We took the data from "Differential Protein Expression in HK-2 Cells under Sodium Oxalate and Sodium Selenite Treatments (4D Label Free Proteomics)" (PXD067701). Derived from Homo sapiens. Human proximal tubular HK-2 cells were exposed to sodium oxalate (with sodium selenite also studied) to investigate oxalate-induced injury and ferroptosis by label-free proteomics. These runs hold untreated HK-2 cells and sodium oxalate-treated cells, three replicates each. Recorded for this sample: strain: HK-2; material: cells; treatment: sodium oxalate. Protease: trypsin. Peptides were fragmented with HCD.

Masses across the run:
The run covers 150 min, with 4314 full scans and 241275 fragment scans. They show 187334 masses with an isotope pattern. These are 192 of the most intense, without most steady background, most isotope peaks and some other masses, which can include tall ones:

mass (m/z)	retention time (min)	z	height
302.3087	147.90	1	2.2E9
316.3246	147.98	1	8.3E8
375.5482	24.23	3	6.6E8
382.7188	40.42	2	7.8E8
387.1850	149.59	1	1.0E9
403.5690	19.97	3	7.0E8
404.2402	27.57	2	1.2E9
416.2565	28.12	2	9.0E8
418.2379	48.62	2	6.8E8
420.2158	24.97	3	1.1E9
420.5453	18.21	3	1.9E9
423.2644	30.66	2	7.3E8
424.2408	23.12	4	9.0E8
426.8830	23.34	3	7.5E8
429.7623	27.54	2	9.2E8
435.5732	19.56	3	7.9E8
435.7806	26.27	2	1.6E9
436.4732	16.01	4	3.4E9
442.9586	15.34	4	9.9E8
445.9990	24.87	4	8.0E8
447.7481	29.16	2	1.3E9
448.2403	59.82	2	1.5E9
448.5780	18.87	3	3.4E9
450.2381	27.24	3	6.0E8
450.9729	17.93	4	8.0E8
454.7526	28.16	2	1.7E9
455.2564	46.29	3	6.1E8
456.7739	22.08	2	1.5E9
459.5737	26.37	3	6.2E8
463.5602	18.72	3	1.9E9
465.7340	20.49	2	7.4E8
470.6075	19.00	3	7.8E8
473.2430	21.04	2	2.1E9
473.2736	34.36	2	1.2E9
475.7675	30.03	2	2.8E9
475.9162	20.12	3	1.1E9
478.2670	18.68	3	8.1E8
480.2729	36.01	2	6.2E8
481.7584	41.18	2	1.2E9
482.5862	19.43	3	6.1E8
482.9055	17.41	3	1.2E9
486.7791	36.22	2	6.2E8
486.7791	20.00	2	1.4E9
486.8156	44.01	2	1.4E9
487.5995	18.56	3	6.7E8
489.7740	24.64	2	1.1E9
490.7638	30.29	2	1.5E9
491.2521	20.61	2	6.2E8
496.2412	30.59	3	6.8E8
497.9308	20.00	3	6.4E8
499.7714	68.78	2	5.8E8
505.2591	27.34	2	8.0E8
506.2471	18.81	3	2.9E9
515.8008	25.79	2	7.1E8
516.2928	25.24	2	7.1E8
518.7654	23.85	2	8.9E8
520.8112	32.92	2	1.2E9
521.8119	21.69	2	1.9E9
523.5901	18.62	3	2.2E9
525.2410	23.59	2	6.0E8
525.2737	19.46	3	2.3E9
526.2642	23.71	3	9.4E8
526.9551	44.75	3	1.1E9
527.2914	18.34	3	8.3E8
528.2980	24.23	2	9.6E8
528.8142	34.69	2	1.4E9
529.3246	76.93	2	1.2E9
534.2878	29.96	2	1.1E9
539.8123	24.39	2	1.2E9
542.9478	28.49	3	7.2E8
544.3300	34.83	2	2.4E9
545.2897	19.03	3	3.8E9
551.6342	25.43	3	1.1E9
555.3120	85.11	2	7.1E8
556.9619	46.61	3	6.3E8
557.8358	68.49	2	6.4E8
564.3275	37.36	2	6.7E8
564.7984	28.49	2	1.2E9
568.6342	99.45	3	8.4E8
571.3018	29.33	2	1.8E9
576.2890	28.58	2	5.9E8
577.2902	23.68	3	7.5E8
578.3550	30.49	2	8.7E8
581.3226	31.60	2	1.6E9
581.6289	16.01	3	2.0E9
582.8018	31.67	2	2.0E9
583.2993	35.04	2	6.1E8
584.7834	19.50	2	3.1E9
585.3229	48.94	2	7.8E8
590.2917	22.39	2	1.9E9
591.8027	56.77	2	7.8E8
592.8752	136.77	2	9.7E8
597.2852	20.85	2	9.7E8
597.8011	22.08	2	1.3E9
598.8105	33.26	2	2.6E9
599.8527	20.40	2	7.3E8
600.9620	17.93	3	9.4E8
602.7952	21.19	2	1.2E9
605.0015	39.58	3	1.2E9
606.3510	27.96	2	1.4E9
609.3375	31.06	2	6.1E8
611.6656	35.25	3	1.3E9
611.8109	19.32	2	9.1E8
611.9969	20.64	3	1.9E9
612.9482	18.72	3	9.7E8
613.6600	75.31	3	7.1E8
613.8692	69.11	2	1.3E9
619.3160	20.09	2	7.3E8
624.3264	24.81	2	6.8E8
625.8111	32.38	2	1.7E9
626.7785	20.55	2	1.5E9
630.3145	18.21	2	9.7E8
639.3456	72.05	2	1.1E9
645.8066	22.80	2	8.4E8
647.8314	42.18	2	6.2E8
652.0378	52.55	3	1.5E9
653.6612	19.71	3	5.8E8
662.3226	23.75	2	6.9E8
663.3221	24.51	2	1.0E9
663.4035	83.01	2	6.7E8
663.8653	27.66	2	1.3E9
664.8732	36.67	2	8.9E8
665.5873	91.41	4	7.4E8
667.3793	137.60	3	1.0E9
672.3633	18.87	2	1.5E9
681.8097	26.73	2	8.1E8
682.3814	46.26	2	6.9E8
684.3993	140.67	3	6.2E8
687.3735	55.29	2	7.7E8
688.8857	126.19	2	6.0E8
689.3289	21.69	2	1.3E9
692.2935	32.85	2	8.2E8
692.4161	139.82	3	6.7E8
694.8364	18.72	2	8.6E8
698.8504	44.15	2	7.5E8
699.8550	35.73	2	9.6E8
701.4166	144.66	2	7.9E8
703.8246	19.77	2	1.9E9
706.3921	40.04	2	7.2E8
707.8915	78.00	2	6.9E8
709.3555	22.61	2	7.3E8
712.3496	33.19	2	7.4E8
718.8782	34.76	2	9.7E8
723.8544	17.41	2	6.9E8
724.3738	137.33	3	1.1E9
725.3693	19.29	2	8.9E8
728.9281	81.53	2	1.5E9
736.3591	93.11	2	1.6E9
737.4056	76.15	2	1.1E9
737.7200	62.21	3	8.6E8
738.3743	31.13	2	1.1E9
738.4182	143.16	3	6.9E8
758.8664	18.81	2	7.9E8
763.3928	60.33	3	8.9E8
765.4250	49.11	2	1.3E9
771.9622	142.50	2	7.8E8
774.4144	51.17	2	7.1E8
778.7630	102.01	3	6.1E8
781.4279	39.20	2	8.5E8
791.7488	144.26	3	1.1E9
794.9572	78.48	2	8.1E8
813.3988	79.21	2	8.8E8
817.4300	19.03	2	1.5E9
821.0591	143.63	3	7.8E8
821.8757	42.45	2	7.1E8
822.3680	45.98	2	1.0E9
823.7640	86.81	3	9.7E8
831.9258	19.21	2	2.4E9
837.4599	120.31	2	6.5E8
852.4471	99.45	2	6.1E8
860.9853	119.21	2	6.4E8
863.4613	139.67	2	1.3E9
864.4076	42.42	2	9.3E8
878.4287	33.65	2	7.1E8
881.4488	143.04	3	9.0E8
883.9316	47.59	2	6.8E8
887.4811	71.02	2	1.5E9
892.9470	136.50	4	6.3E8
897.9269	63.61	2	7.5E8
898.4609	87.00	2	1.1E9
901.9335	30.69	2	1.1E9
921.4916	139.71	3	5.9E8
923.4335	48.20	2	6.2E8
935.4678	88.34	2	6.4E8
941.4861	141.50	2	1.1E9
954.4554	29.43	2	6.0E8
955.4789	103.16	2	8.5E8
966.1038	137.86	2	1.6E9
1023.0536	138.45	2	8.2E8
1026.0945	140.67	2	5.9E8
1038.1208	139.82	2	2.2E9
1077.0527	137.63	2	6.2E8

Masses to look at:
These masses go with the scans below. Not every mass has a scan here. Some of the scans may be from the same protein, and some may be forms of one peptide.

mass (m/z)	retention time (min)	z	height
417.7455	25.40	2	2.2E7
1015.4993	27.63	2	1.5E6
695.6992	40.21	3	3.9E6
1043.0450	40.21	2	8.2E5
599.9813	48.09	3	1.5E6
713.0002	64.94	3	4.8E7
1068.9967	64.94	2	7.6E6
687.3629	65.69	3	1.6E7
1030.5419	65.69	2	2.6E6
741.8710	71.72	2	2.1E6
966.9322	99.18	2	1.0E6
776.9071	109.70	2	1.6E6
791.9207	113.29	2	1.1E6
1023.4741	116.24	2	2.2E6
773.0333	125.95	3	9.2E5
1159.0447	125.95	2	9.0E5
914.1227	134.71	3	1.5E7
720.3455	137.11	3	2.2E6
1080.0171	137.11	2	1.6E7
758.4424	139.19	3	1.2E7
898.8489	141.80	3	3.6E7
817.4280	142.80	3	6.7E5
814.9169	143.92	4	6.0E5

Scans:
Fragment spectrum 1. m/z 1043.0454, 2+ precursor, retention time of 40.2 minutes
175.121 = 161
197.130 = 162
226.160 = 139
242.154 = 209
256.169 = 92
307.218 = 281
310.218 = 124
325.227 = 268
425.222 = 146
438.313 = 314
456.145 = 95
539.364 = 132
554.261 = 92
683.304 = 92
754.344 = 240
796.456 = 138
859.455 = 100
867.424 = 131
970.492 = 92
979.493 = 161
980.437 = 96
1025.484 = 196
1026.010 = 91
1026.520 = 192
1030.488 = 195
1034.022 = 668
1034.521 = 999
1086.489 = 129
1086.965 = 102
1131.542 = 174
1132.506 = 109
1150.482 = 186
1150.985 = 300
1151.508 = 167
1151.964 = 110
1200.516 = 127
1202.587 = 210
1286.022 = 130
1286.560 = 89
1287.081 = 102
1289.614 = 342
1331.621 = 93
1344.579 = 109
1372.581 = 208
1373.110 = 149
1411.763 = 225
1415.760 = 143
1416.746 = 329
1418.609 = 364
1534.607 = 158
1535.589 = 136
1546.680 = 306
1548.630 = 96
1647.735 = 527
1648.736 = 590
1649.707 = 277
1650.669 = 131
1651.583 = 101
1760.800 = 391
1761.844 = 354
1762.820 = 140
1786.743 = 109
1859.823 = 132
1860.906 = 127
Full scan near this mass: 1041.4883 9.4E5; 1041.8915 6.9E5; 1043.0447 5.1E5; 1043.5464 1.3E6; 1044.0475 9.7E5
What it could be:
* KPVLTQESATYIAEEYSR (almost certain, 98%)
From: DNA replication licensing factor MCM3 (MCM3, P25205)
Interpreted peaks: {"y1": 175.12, "y3": 425.22, "y4": 554.26, "y5": 683.30, "y6": 754.34, "y7": 867.42, "y8": 1030.49, "y9": 1131.54, "y10": 1202.59, "y11": 1289.61, "y13": 1546.68, "y14": 1647.74, "y15": 1760.80, "b2": 226.16, "b3": 325.23, "b4": 438.31, "b5": 539.36, "b7": 796.46, "y17-NH3++": 970.49, "b3-H2O": 307.22, "parent-H2O++": 1034.02, "parent-NH3++": 1034.52, "int. PV": 197.13, "int. PVL": 310.22, "y14 iso1": 1648.74}

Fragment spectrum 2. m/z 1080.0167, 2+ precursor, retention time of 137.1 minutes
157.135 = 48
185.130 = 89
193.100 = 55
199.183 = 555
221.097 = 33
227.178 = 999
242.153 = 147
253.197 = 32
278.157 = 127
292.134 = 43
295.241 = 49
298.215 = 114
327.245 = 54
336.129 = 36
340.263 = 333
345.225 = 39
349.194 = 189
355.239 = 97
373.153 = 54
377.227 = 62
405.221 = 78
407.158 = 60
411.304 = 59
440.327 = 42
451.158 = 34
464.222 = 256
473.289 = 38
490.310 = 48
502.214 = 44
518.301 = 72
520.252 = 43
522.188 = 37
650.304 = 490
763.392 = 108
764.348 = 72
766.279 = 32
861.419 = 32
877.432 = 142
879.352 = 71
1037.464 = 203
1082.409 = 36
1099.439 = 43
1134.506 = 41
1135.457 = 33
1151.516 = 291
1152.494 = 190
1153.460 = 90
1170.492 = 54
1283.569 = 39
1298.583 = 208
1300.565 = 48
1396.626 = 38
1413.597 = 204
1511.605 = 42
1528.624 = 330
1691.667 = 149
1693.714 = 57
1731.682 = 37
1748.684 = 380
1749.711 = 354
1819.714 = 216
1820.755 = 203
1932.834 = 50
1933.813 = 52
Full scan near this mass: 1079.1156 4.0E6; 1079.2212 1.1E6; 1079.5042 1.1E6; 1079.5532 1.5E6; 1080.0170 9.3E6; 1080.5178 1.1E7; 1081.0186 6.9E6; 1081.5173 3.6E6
What it could be:
* LLLAGYDDFNC(cam)NIWDAMK (almost certain, 99%)
From: Guanine nucleotide-binding protein G(I)/G(S)/G(T) subunit beta-2 (GNB2, P62879)
Interpreted peaks: {"y2": 278.16, "y3": 349.19, "y4": 464.22, "y5": 650.30, "y6": 763.39, "y7": 877.43, "y8": 1037.46, "y9": 1151.52, "y10": 1298.58, "y11": 1413.60, "y12": 1528.62, "y13": 1691.67, "y14": 1748.68, "y15": 1819.71, "y16": 1932.83, "b2": 227.18, "b3": 340.26, "b4": 411.30, "b8": 861.42, "b12": 1396.63, "y12-NH3": 1511.61, "y14-NH3": 1731.68, "a2": 199.18, "int. LA-CO": 157.14, "int. LA": 185.13, "int. LAG": 242.15, "int. AGY": 292.13, "int. LLA": 298.22, "int. LLAG": 355.24, "int. WDA": 373.15, "int. AGYD": 407.16, "int. NC(cam)NI": 502.21}

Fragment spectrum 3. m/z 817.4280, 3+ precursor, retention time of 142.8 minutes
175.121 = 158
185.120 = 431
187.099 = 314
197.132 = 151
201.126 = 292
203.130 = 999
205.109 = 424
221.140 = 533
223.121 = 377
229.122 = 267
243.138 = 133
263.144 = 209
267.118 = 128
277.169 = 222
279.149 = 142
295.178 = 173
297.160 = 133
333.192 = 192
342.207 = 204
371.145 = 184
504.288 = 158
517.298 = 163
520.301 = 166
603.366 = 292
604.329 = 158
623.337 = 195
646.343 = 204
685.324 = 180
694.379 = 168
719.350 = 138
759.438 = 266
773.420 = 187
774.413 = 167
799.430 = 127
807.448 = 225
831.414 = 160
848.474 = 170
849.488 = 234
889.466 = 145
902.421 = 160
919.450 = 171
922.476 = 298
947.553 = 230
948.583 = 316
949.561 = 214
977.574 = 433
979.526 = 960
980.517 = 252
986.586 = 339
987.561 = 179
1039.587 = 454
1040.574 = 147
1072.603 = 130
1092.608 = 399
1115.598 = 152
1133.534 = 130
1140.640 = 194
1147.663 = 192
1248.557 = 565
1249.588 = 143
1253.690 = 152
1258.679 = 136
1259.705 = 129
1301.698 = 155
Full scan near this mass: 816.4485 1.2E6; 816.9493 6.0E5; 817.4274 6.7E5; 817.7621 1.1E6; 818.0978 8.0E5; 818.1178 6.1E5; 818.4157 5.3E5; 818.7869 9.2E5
What it could be:
* YMNSGPVVAMVWEGLNVVK(carb)TGR (about even, 40%)
* anything else (about even, 60%)
From: Nucleoside diphosphate kinase B (NME2, P22392) (or a close relative), if the peptide is right
Interpreted peaks: {"y1": 175.12, "y3": 333.19, "y4": 504.29, "y5": 603.37, "y9": 986.59, "y10": 1115.60, "y11": 1301.70, "b9": 919.45, "y7-NH3": 799.43, "b9-NH3": 902.42, "a2": 267.12}

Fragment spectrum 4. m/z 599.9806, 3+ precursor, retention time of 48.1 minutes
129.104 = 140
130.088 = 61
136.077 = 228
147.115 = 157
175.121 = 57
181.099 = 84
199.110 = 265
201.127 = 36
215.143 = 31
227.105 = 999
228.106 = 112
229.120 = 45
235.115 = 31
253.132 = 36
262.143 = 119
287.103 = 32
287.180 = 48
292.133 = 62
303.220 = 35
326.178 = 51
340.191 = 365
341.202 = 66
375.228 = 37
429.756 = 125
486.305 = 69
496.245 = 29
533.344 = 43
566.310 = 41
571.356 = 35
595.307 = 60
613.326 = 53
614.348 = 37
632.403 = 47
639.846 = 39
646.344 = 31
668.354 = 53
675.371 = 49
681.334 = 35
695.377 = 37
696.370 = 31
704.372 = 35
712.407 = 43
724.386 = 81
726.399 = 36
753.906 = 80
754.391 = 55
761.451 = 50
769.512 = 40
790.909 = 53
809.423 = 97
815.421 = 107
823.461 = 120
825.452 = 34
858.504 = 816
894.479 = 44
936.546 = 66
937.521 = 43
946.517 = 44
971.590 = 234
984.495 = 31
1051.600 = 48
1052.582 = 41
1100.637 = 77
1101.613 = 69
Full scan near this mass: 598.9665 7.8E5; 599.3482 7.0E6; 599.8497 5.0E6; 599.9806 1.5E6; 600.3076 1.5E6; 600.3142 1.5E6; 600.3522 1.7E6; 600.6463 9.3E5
What it could be:
* YQVELENLKDEYVR (highly likely, 90%)
From: TATA element modulatory factor (TMF1, P82094)
Interpreted peaks: {"y1": 175.12, "y4": 566.31, "y6": 809.42, "y10++": 639.85, "y11++": 704.37, "y12++": 753.91, "b2": 292.13, "b11++": 681.33, "y11-H2O++": 695.38, "Y immonium": 136.08}

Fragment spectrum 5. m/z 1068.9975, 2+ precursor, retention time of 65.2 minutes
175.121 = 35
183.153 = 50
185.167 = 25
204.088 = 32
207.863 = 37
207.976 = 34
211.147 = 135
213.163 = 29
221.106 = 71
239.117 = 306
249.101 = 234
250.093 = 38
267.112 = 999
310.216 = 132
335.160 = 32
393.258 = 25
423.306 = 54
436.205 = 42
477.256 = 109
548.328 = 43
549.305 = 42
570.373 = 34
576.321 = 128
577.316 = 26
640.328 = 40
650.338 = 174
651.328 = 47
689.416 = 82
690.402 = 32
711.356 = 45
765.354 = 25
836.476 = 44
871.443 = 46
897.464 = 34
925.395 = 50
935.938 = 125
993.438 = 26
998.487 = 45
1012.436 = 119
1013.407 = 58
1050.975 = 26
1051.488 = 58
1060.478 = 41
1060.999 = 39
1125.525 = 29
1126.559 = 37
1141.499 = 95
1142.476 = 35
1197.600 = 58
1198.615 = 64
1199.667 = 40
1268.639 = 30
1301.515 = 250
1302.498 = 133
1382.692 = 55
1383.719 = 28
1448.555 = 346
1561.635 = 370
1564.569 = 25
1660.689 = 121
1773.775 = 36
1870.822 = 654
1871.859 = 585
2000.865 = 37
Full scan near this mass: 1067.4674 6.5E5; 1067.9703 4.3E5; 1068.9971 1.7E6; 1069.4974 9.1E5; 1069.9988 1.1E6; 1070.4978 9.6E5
What it could be:
* HEPLVLFC(cam)ESC(cam)DTLTC(cam)R (almost certain, 99%)
From: Transcription intermediary factor 1-beta (TRIM28, Q13263)
Interpreted peaks: {"y1": 175.12, "y3": 436.21, "y5": 650.34, "y6": 765.35, "y7": 925.40, "y8": 1012.44, "y10": 1301.52, "y11": 1448.56, "y12": 1561.64, "y13": 1660.69, "y14": 1773.78, "y15": 1870.82, "y15++": 935.94, "b2": 267.11, "b4": 477.26, "b5": 576.32, "b6": 689.42, "b7": 836.48, "b9": 1125.53, "b2-H2O": 249.10, "a2": 239.12, "a5": 548.33, "parent-NH3++": 1060.48, "int. PL-CO": 183.15, "int. PL": 211.15, "int. PLV": 310.22, "int. PLVLF": 570.37}
Apparently also in the isolation window: VLTAEELNAAQTSVAYGC(cam)IK (2+, m/z 1069.56): b2 213.16, y6 711.36, y8 897.46, y11 1197.60, y12 1268.64, y13 1382.69

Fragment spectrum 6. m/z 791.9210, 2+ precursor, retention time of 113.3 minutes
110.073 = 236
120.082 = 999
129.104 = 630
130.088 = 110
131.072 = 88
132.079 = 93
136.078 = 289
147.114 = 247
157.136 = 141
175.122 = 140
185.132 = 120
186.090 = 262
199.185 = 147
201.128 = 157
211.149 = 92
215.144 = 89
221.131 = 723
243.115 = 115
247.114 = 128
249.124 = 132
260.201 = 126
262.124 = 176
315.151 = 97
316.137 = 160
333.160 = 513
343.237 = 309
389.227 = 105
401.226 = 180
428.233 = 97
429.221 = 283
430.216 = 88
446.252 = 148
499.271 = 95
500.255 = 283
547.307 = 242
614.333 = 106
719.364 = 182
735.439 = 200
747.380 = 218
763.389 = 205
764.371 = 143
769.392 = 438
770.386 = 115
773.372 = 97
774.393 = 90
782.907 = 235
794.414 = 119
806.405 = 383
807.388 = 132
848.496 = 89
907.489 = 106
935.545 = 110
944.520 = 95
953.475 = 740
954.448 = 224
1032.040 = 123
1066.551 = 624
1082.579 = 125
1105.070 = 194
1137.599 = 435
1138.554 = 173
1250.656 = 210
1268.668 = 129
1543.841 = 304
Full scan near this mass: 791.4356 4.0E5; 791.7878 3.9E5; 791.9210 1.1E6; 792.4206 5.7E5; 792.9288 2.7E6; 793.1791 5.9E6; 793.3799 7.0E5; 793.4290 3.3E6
What it could be:
* QGFLALFSGDTGEIK (almost certain, 99%)
From: RuvB-like 2 (RUVBL2, Q9Y230)
Interpreted peaks: {"y1": 147.11, "y2": 260.20, "y5": 547.31, "y7": 719.36, "y8": 806.41, "y9": 953.48, "y10": 1066.55, "y11": 1137.60, "y12": 1250.66, "b2": 186.09, "b3": 333.16, "b4": 446.25, "y1-H2O": 129.10, "y1-NH3": 130.09, "b3-H2O": 315.15, "b3-NH3": 316.14, "b4-H2O": 428.23, "b4-NH3": 429.22, "b5-H2O": 499.27, "b5-NH3": 500.26, "parent-H2O++": 782.91, "int. LA-CO": 157.14, "int. LA": 185.13, "F immonium": 120.08}

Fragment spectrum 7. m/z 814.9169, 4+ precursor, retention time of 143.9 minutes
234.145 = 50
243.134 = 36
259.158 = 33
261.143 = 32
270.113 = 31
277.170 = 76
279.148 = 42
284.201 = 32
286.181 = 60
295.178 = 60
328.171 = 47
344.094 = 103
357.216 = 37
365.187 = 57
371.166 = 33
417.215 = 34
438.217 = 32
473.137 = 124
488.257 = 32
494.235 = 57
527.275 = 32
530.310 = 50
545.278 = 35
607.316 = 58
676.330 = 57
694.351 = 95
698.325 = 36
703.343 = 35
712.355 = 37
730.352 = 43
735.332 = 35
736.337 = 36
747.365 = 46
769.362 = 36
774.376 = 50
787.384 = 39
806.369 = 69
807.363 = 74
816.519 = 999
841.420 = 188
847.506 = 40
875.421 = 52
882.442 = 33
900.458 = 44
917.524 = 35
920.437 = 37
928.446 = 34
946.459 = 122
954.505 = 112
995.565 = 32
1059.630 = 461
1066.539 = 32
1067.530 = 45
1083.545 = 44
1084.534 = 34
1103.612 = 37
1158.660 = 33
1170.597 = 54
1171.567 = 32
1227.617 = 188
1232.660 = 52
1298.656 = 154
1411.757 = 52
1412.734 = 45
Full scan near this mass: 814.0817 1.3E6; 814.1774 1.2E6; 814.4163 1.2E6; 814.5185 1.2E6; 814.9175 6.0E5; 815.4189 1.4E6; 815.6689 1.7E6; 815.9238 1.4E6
What it could be:
* TAIAMGMAQALGPDTPFTAIAGSEIFSLEMSK (almost certain, 99%)
From: RuvB-like 2 (RUVBL2, Q9Y230)
Interpreted peaks: {"y2": 234.15, "y3": 365.19, "y4": 494.24, "y5": 607.32, "y6": 694.35, "y7": 841.42, "y8": 954.51, "y9": 1083.55, "y10": 1170.60, "y11": 1227.62, "y12": 1298.66, "b3": 286.18, "b4": 357.22, "b5": 488.26, "b6": 545.28, "b8": 747.37, "b9": 875.42, "b10": 946.46, "y6-H2O": 676.33, "y9-NH3": 1066.54, "b6-H2O": 527.28, "b10-H2O": 928.45, "int. GPD": 270.11, "int. PFTA": 417.22}

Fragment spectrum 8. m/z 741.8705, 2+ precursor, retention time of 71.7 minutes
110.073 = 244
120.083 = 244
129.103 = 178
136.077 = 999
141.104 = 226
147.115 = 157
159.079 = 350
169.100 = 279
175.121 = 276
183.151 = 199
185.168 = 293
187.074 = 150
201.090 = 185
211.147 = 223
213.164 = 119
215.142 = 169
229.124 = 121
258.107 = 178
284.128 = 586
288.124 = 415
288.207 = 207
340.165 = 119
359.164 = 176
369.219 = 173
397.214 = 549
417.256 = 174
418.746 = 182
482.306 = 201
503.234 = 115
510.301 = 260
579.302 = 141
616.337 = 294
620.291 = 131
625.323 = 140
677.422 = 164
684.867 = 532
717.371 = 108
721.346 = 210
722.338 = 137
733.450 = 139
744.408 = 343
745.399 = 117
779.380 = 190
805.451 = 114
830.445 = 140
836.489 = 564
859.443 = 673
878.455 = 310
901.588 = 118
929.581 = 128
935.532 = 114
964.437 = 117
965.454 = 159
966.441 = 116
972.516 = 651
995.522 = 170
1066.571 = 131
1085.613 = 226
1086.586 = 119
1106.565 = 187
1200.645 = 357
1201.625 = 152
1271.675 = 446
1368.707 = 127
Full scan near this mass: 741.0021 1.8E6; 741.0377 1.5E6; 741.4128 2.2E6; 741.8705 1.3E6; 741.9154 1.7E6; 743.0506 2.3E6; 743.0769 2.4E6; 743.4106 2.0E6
What it could be:
* TGEAETITTHYLF (about even, 45%)
* anything else (about even, 55%)
From: ER lumen protein-retaining receptor 2 (KDELR2, P33947) (or a close relative), if the peptide is right
Interpreted peaks: {"y4": 579.30, "y8": 995.52, "b2": 159.08, "b3": 288.12, "y9-H2O": 1106.57, "H immonium": 110.07, "F immonium": 120.08, "Y immonium": 136.08}

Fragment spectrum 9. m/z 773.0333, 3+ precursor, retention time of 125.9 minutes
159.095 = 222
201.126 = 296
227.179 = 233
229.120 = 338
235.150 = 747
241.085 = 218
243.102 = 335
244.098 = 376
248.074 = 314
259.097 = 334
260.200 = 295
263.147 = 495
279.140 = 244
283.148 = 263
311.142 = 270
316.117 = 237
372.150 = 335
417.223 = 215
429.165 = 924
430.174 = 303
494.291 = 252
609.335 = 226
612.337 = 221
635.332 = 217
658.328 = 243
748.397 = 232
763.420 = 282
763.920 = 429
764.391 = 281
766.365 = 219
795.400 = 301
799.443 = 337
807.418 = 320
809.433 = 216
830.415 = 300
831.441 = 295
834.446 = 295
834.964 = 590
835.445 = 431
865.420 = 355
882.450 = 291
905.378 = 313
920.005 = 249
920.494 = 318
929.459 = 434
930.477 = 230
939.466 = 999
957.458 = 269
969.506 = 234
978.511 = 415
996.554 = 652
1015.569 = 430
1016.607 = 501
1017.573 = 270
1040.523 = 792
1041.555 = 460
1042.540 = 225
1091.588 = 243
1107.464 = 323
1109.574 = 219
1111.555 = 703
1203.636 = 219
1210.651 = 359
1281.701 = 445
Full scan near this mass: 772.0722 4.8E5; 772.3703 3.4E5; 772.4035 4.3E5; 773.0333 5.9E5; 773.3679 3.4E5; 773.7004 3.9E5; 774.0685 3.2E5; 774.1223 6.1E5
What it could be:
* SC(cam)LGVTDDGMAVATGSWDSFLK (almost certain, 99%)
From: Guanine nucleotide-binding protein G(I)/G(S)/G(T) subunit beta-2 (GNB2, P62879) (or a close relative)
Interpreted peaks: {"y2": 260.20, "y4": 494.29, "y5": 609.34, "y6": 795.40, "y7": 882.45, "y8": 939.47, "y9": 1040.52, "y10": 1111.56, "b2": 248.07, "b9": 905.38, "b11": 1107.46, "y7-NH3": 865.42, "W immonium": 159.10}

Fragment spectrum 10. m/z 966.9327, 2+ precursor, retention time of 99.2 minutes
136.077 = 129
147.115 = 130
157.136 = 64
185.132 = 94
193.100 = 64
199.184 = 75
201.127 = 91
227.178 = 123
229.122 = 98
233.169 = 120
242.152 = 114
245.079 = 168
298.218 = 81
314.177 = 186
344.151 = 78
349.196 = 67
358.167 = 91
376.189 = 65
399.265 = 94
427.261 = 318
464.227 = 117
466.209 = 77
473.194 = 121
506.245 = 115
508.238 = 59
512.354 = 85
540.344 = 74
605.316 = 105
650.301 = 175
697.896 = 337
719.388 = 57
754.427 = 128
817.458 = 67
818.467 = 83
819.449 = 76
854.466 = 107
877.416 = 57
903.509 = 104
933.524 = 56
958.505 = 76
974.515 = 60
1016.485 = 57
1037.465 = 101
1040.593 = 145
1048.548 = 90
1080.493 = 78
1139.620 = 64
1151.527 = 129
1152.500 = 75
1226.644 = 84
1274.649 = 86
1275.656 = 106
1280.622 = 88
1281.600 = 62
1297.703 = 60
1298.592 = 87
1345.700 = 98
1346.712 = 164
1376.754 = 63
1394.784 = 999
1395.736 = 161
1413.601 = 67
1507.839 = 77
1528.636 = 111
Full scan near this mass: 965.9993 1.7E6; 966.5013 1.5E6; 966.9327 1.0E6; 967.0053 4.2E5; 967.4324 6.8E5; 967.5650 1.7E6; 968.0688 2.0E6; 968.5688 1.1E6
Against scan 2, the neutral mass is about 226.17 Da lighter. The peaks in common include scan 2's y4, y5, y7, y8, y9, y10, y11 and y12. Shifted by that mass: that scan's b4 to 185.13 (b2 here).
What it could be:
* LAGYDDFNC(cam)NIWDAMK (highly likely, 90%)
From: Guanine nucleotide-binding protein G(I)/G(S)/G(T) subunit beta-2 (GNB2, P62879)
Interpreted peaks: {"y1": 147.12, "y3": 349.20, "y4": 464.23, "y5": 650.30, "y7": 877.42, "y8": 1037.47, "y9": 1151.53, "y10": 1298.59, "y11": 1413.60, "y12": 1528.64, "b2": 185.13, "b3": 242.15, "a2": 157.14, "Y immonium": 136.08}

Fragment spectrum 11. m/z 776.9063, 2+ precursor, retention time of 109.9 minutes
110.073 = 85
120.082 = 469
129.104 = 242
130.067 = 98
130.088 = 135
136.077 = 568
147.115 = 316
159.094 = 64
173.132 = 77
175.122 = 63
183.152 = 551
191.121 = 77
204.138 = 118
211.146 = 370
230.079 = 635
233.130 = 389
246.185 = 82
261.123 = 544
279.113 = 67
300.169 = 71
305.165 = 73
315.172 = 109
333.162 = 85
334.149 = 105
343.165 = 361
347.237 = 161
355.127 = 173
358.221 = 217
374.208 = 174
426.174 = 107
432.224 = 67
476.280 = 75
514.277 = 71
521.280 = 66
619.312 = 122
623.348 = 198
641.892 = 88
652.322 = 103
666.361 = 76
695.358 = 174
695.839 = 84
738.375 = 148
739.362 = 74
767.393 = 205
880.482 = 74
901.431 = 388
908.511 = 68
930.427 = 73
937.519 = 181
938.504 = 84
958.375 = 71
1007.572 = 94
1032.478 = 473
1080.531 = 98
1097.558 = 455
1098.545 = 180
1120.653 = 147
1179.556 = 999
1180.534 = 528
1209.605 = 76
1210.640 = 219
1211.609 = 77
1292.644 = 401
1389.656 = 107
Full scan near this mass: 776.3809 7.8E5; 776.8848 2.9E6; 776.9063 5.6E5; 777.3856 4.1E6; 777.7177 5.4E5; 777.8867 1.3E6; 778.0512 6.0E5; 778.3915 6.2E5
What it could be:
* DNIIC(cam)GITSVAFSR (almost certain, 99%)
From: Guanine nucleotide-binding protein G(I)/G(S)/G(T) subunit beta-2 (GNB2, P62879)
Interpreted peaks: {"y1": 175.12, "y6": 666.36, "y8": 880.48, "y9": 937.52, "y10": 1097.56, "y11": 1210.64, "b2": 230.08, "b3": 343.17, "y10-NH3": 1080.53, "a3": 315.17, "F immonium": 120.08}

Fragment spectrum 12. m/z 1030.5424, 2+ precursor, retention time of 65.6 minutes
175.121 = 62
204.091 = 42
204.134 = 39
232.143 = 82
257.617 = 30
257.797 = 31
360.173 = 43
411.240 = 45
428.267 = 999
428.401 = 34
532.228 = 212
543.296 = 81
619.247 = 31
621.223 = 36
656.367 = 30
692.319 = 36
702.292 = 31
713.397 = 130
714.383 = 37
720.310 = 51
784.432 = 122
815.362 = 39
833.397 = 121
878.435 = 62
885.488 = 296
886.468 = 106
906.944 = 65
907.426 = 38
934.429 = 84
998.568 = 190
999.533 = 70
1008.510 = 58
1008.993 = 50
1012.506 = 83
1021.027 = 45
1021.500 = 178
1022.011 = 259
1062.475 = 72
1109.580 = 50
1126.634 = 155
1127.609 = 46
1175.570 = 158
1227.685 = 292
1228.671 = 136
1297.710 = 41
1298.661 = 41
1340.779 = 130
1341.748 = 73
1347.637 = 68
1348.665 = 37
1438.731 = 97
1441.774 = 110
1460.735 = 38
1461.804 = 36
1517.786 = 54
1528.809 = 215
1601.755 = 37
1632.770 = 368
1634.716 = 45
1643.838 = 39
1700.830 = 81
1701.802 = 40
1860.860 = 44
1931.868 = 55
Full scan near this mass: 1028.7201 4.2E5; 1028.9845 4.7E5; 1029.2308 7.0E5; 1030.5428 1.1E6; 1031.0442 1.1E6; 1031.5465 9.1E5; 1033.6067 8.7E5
What it could be:
* KAC(cam)GDSTLTQITAGLDPVGR (almost certain, 99%)
From: Guanine nucleotide-binding protein G(I)/G(S)/G(T) subunit beta-2 (GNB2, P62879)
Interpreted peaks: {"y1": 175.12, "y2": 232.14, "y4": 428.27, "y5": 543.30, "y6": 656.37, "y7": 713.40, "y8": 784.43, "y9": 885.49, "y10": 998.57, "y11": 1126.63, "y12": 1227.69, "y13": 1340.78, "y14": 1441.77, "y15": 1528.81, "y16": 1643.84, "b3": 360.17, "b5": 532.23, "b6": 619.25, "b7": 720.31, "b8": 833.40, "b9": 934.43, "b10": 1062.48, "b11": 1175.57, "b13": 1347.64, "b15": 1517.79, "b16": 1632.77, "y4-NH3": 411.24, "y11-NH3": 1109.58, "b7-H2O": 702.29, "b8-H2O": 815.36, "parent-NH3++": 1022.01}

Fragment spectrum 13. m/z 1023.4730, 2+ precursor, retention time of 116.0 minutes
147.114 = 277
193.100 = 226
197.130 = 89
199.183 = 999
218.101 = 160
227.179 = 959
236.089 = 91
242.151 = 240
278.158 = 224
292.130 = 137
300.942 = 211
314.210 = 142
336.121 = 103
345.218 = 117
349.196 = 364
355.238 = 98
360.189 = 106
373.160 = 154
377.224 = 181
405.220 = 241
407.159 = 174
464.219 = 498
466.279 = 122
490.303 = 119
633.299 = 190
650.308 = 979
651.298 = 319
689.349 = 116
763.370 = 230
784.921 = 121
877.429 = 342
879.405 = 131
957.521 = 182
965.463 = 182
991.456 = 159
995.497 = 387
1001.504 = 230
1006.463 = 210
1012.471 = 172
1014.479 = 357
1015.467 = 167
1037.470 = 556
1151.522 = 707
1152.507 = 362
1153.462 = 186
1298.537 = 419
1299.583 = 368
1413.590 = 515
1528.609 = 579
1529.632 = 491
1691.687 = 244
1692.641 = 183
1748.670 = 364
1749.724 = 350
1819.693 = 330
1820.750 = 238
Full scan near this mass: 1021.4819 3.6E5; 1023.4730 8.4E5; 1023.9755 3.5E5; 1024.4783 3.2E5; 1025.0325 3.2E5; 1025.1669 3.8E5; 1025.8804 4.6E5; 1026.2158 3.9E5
Relative to scan 10, the neutral mass is about 113.08 Da heavier. The peaks in common include scan 10's y3, y4, y5, y7, y8, y9, y11 and y12. Moved by the same mass: that scan's b3 to 355.24 (b4 here).
What it could be:
* LLAGYDDFNC(cam)NIWDAMK (almost certain, 99%)
From: Guanine nucleotide-binding protein G(I)/G(S)/G(T) subunit beta-2 (GNB2, P62879)
Interpreted peaks: {"y1": 147.11, "y2": 278.16, "y3": 349.20, "y4": 464.22, "y5": 650.31, "y6": 763.37, "y7": 877.43, "y8": 1037.47, "y9": 1151.52, "y11": 1413.59, "y12": 1528.61, "y13": 1691.69, "y14": 1748.67, "b2": 227.18, "b4": 355.24, "b9-H2O": 991.46, "a2": 199.18, "parent-H2O++": 1014.48, "int. LAG": 242.15, "int. AGY": 292.13, "int. GYD": 336.12, "int. AGYD": 407.16}

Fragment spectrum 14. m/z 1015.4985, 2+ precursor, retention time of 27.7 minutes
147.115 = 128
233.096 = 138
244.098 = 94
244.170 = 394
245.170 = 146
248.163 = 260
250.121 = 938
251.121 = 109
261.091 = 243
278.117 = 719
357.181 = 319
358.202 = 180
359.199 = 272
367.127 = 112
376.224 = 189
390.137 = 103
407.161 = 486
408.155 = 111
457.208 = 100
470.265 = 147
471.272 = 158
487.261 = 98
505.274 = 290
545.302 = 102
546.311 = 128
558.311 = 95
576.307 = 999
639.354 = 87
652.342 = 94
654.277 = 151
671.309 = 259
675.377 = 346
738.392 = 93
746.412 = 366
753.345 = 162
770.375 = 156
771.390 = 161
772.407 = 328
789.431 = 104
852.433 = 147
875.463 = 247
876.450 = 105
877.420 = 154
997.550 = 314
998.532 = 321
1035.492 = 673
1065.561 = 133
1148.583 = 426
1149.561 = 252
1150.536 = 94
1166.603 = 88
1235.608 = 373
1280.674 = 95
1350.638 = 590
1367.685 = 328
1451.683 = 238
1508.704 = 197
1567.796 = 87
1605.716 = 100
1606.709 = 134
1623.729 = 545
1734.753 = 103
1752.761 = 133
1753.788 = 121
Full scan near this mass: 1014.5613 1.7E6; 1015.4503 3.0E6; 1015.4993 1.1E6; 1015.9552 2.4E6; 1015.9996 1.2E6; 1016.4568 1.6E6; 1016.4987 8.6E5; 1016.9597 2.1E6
What it could be:
* TTMESISNTSTQSLTAETK (highly likely, 90%)
From: TATA element modulatory factor (TMF1, P82094)
Interpreted peaks: {"y1": 147.12, "y2": 248.16, "y10": 1065.56, "y11": 1166.60, "y13": 1367.69, "y15": 1567.80, "y3-H2O": 359.20, "y11-H2O": 1148.58, "y11-NH3": 1149.56, "y13-NH3": 1350.64}

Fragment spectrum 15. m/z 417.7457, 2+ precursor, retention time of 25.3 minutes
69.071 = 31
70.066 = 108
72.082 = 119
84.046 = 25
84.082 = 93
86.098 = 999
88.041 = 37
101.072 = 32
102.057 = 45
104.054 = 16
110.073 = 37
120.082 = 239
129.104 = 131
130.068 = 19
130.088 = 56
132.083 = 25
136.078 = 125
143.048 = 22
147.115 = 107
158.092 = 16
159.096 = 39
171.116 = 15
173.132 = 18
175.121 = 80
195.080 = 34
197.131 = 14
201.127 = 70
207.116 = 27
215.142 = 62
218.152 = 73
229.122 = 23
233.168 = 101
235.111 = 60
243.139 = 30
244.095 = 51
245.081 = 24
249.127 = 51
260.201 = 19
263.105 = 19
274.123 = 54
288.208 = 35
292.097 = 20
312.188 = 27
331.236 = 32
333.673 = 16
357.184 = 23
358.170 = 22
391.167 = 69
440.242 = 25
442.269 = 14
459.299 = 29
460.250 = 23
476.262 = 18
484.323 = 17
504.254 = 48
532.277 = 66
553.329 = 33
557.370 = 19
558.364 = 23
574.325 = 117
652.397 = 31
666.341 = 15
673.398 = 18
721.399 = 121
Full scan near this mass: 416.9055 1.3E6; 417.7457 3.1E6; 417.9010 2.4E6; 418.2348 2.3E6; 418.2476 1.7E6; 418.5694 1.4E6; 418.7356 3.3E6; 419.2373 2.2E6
What it could be:
* IFDQLAK (almost certain, 99%)
From: DNA replication licensing factor MCM3 (MCM3, P25205)
Interpreted peaks: {"y1": 147.12, "y2": 218.15, "y3": 331.24, "y4": 459.30, "y5": 574.33, "y6": 721.40, "b4": 504.25, "y1-H2O": 129.10, "y1-NH3": 130.09, "y2-NH3": 201.13, "y4-NH3": 442.27, "a2": 233.17, "int. FD-CO": 235.11, "int. DQ": 244.10, "int. FD": 263.11, "int. DQL": 357.18, "int. FDQ": 391.17, "Q-NH3 immonium": 84.05, "K-NH3 immonium": 84.08, "L/I immonium": 86.10, "D immonium": 88.04, "Q immonium": 101.07, "F immonium": 120.08}

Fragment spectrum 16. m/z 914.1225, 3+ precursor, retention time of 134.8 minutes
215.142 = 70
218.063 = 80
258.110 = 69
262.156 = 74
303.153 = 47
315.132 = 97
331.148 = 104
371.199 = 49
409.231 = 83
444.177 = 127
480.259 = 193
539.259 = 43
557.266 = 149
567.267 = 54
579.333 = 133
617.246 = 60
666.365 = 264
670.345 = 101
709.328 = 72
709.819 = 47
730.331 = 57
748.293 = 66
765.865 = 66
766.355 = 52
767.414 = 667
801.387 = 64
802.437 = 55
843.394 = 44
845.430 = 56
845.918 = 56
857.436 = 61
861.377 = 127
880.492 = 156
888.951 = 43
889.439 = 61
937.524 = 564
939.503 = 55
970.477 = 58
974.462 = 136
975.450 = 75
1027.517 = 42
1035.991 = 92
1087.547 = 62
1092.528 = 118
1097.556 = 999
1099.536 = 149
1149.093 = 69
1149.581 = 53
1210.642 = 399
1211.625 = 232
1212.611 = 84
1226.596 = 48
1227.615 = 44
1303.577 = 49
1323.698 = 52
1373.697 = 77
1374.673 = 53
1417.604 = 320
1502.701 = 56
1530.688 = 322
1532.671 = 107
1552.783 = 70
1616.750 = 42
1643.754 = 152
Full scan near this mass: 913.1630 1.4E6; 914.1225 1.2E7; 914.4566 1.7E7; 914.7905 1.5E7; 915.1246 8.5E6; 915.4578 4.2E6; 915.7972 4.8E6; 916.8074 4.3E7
Compared with scan 11, this peptide measures about 1187.55 Da heavier. The peaks in common include scan 11's y6, y8, y9, y10 and y11. Shifted by that mass: that scan's b2 to 1417.60 (b12 here), b3 to 1530.69 (b13 here).
What it could be:
* ADQELLMYSHDNIIC(cam)GITSVAFSR (almost certain, 99%)
From: Guanine nucleotide-binding protein G(I)/G(S)/G(T) subunit beta-2 (GNB2, P62879)
Interpreted peaks: {"y2": 262.16, "y4": 480.26, "y5": 579.33, "y6": 666.37, "y7": 767.41, "y8": 880.49, "y9": 937.52, "y10": 1097.56, "y11": 1210.64, "y12": 1323.70, "y14": 1552.78, "y15++": 845.43, "y16++": 888.95, "y17++": 970.48, "y18++": 1035.99, "y19++": 1092.53, "y20++": 1149.09, "b3": 315.13, "b4": 444.18, "b5": 557.27, "b6": 670.35, "b7": 801.39, "b11": 1303.58, "b12": 1417.60, "b13": 1530.69, "b13++": 765.87, "b14": 1643.75, "b5-H2O": 539.26, "a13": 1502.70, "int. IT": 215.14, "int. C(cam)G": 218.06, "int. QE": 258.11, "int. IC(cam)G": 331.15}

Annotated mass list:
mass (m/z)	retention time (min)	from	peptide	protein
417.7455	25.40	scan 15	IFDQLAK	MCM3
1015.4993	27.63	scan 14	TTMESISNTSTQSLTAETK	TMF1
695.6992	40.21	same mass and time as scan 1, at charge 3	KPVLTQESATYIAEEYSR	MCM3
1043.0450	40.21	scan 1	KPVLTQESATYIAEEYSR	MCM3
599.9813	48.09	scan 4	YQVELENLKDEYVR	TMF1
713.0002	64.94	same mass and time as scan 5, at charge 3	HEPLVLFC(cam)ESC(cam)DTLTC(cam)R	TRIM28
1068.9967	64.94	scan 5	HEPLVLFC(cam)ESC(cam)DTLTC(cam)R	TRIM28
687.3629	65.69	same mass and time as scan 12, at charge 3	KAC(cam)GDSTLTQITAGLDPVGR	GNB2
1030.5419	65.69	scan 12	KAC(cam)GDSTLTQITAGLDPVGR	GNB2
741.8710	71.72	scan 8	TGEAETITTHYLF (only a guess)	KDELR2 (or a close relative), if the peptide is right
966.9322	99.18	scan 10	LAGYDDFNC(cam)NIWDAMK	GNB2
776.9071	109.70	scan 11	DNIIC(cam)GITSVAFSR	GNB2
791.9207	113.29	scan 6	QGFLALFSGDTGEIK	RUVBL2
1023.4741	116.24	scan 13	LLAGYDDFNC(cam)NIWDAMK	GNB2
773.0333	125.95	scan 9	SC(cam)LGVTDDGMAVATGSWDSFLK	GNB2 (or a close relative)
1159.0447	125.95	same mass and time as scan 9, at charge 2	SC(cam)LGVTDDGMAVATGSWDSFLK	GNB2 (or a close relative)
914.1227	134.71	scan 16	ADQELLMYSHDNIIC(cam)GITSVAFSR	GNB2
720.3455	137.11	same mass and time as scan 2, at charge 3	LLLAGYDDFNC(cam)NIWDAMK	GNB2
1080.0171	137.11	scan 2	LLLAGYDDFNC(cam)NIWDAMK	GNB2
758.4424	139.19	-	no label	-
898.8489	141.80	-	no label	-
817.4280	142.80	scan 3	YMNSGPVVAMVWEGLNVVK(carb)TGR (only a guess)	NME2 (or a close relative), if the peptide is right
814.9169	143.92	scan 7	TAIAMGMAQALGPDTPFTAIAGSEIFSLEMSK	RUVBL2

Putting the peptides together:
- Scans 1 and 15: 2 peptides of DNA replication licensing factor MCM3 (MCM3, P25205). These scans cover residues 295-301 and 579-596 of its 808 residues.
- Scans 2, 9, 10, 11, 12, 13 and 16: 7 peptides of Guanine nucleotide-binding protein G(I)/G(S)/G(T) subunit beta-2 (GNB2, P62879). These scans cover residues 23-42, 257-280, 284-301 and 316-337 of its 340 residues. 1 of the peptides could also come from a close relative.
- Scans 4 and 14: 2 peptides of TATA element modulatory factor (TMF1, P82094). These scans cover residues 205-223 and 866-879 of its 1093 residues.
- Scans 6 and 7: 2 peptides of RuvB-like 2 (RUVBL2, Q9Y230). These scans cover residues 84-115 and 255-269 of its 463 residues.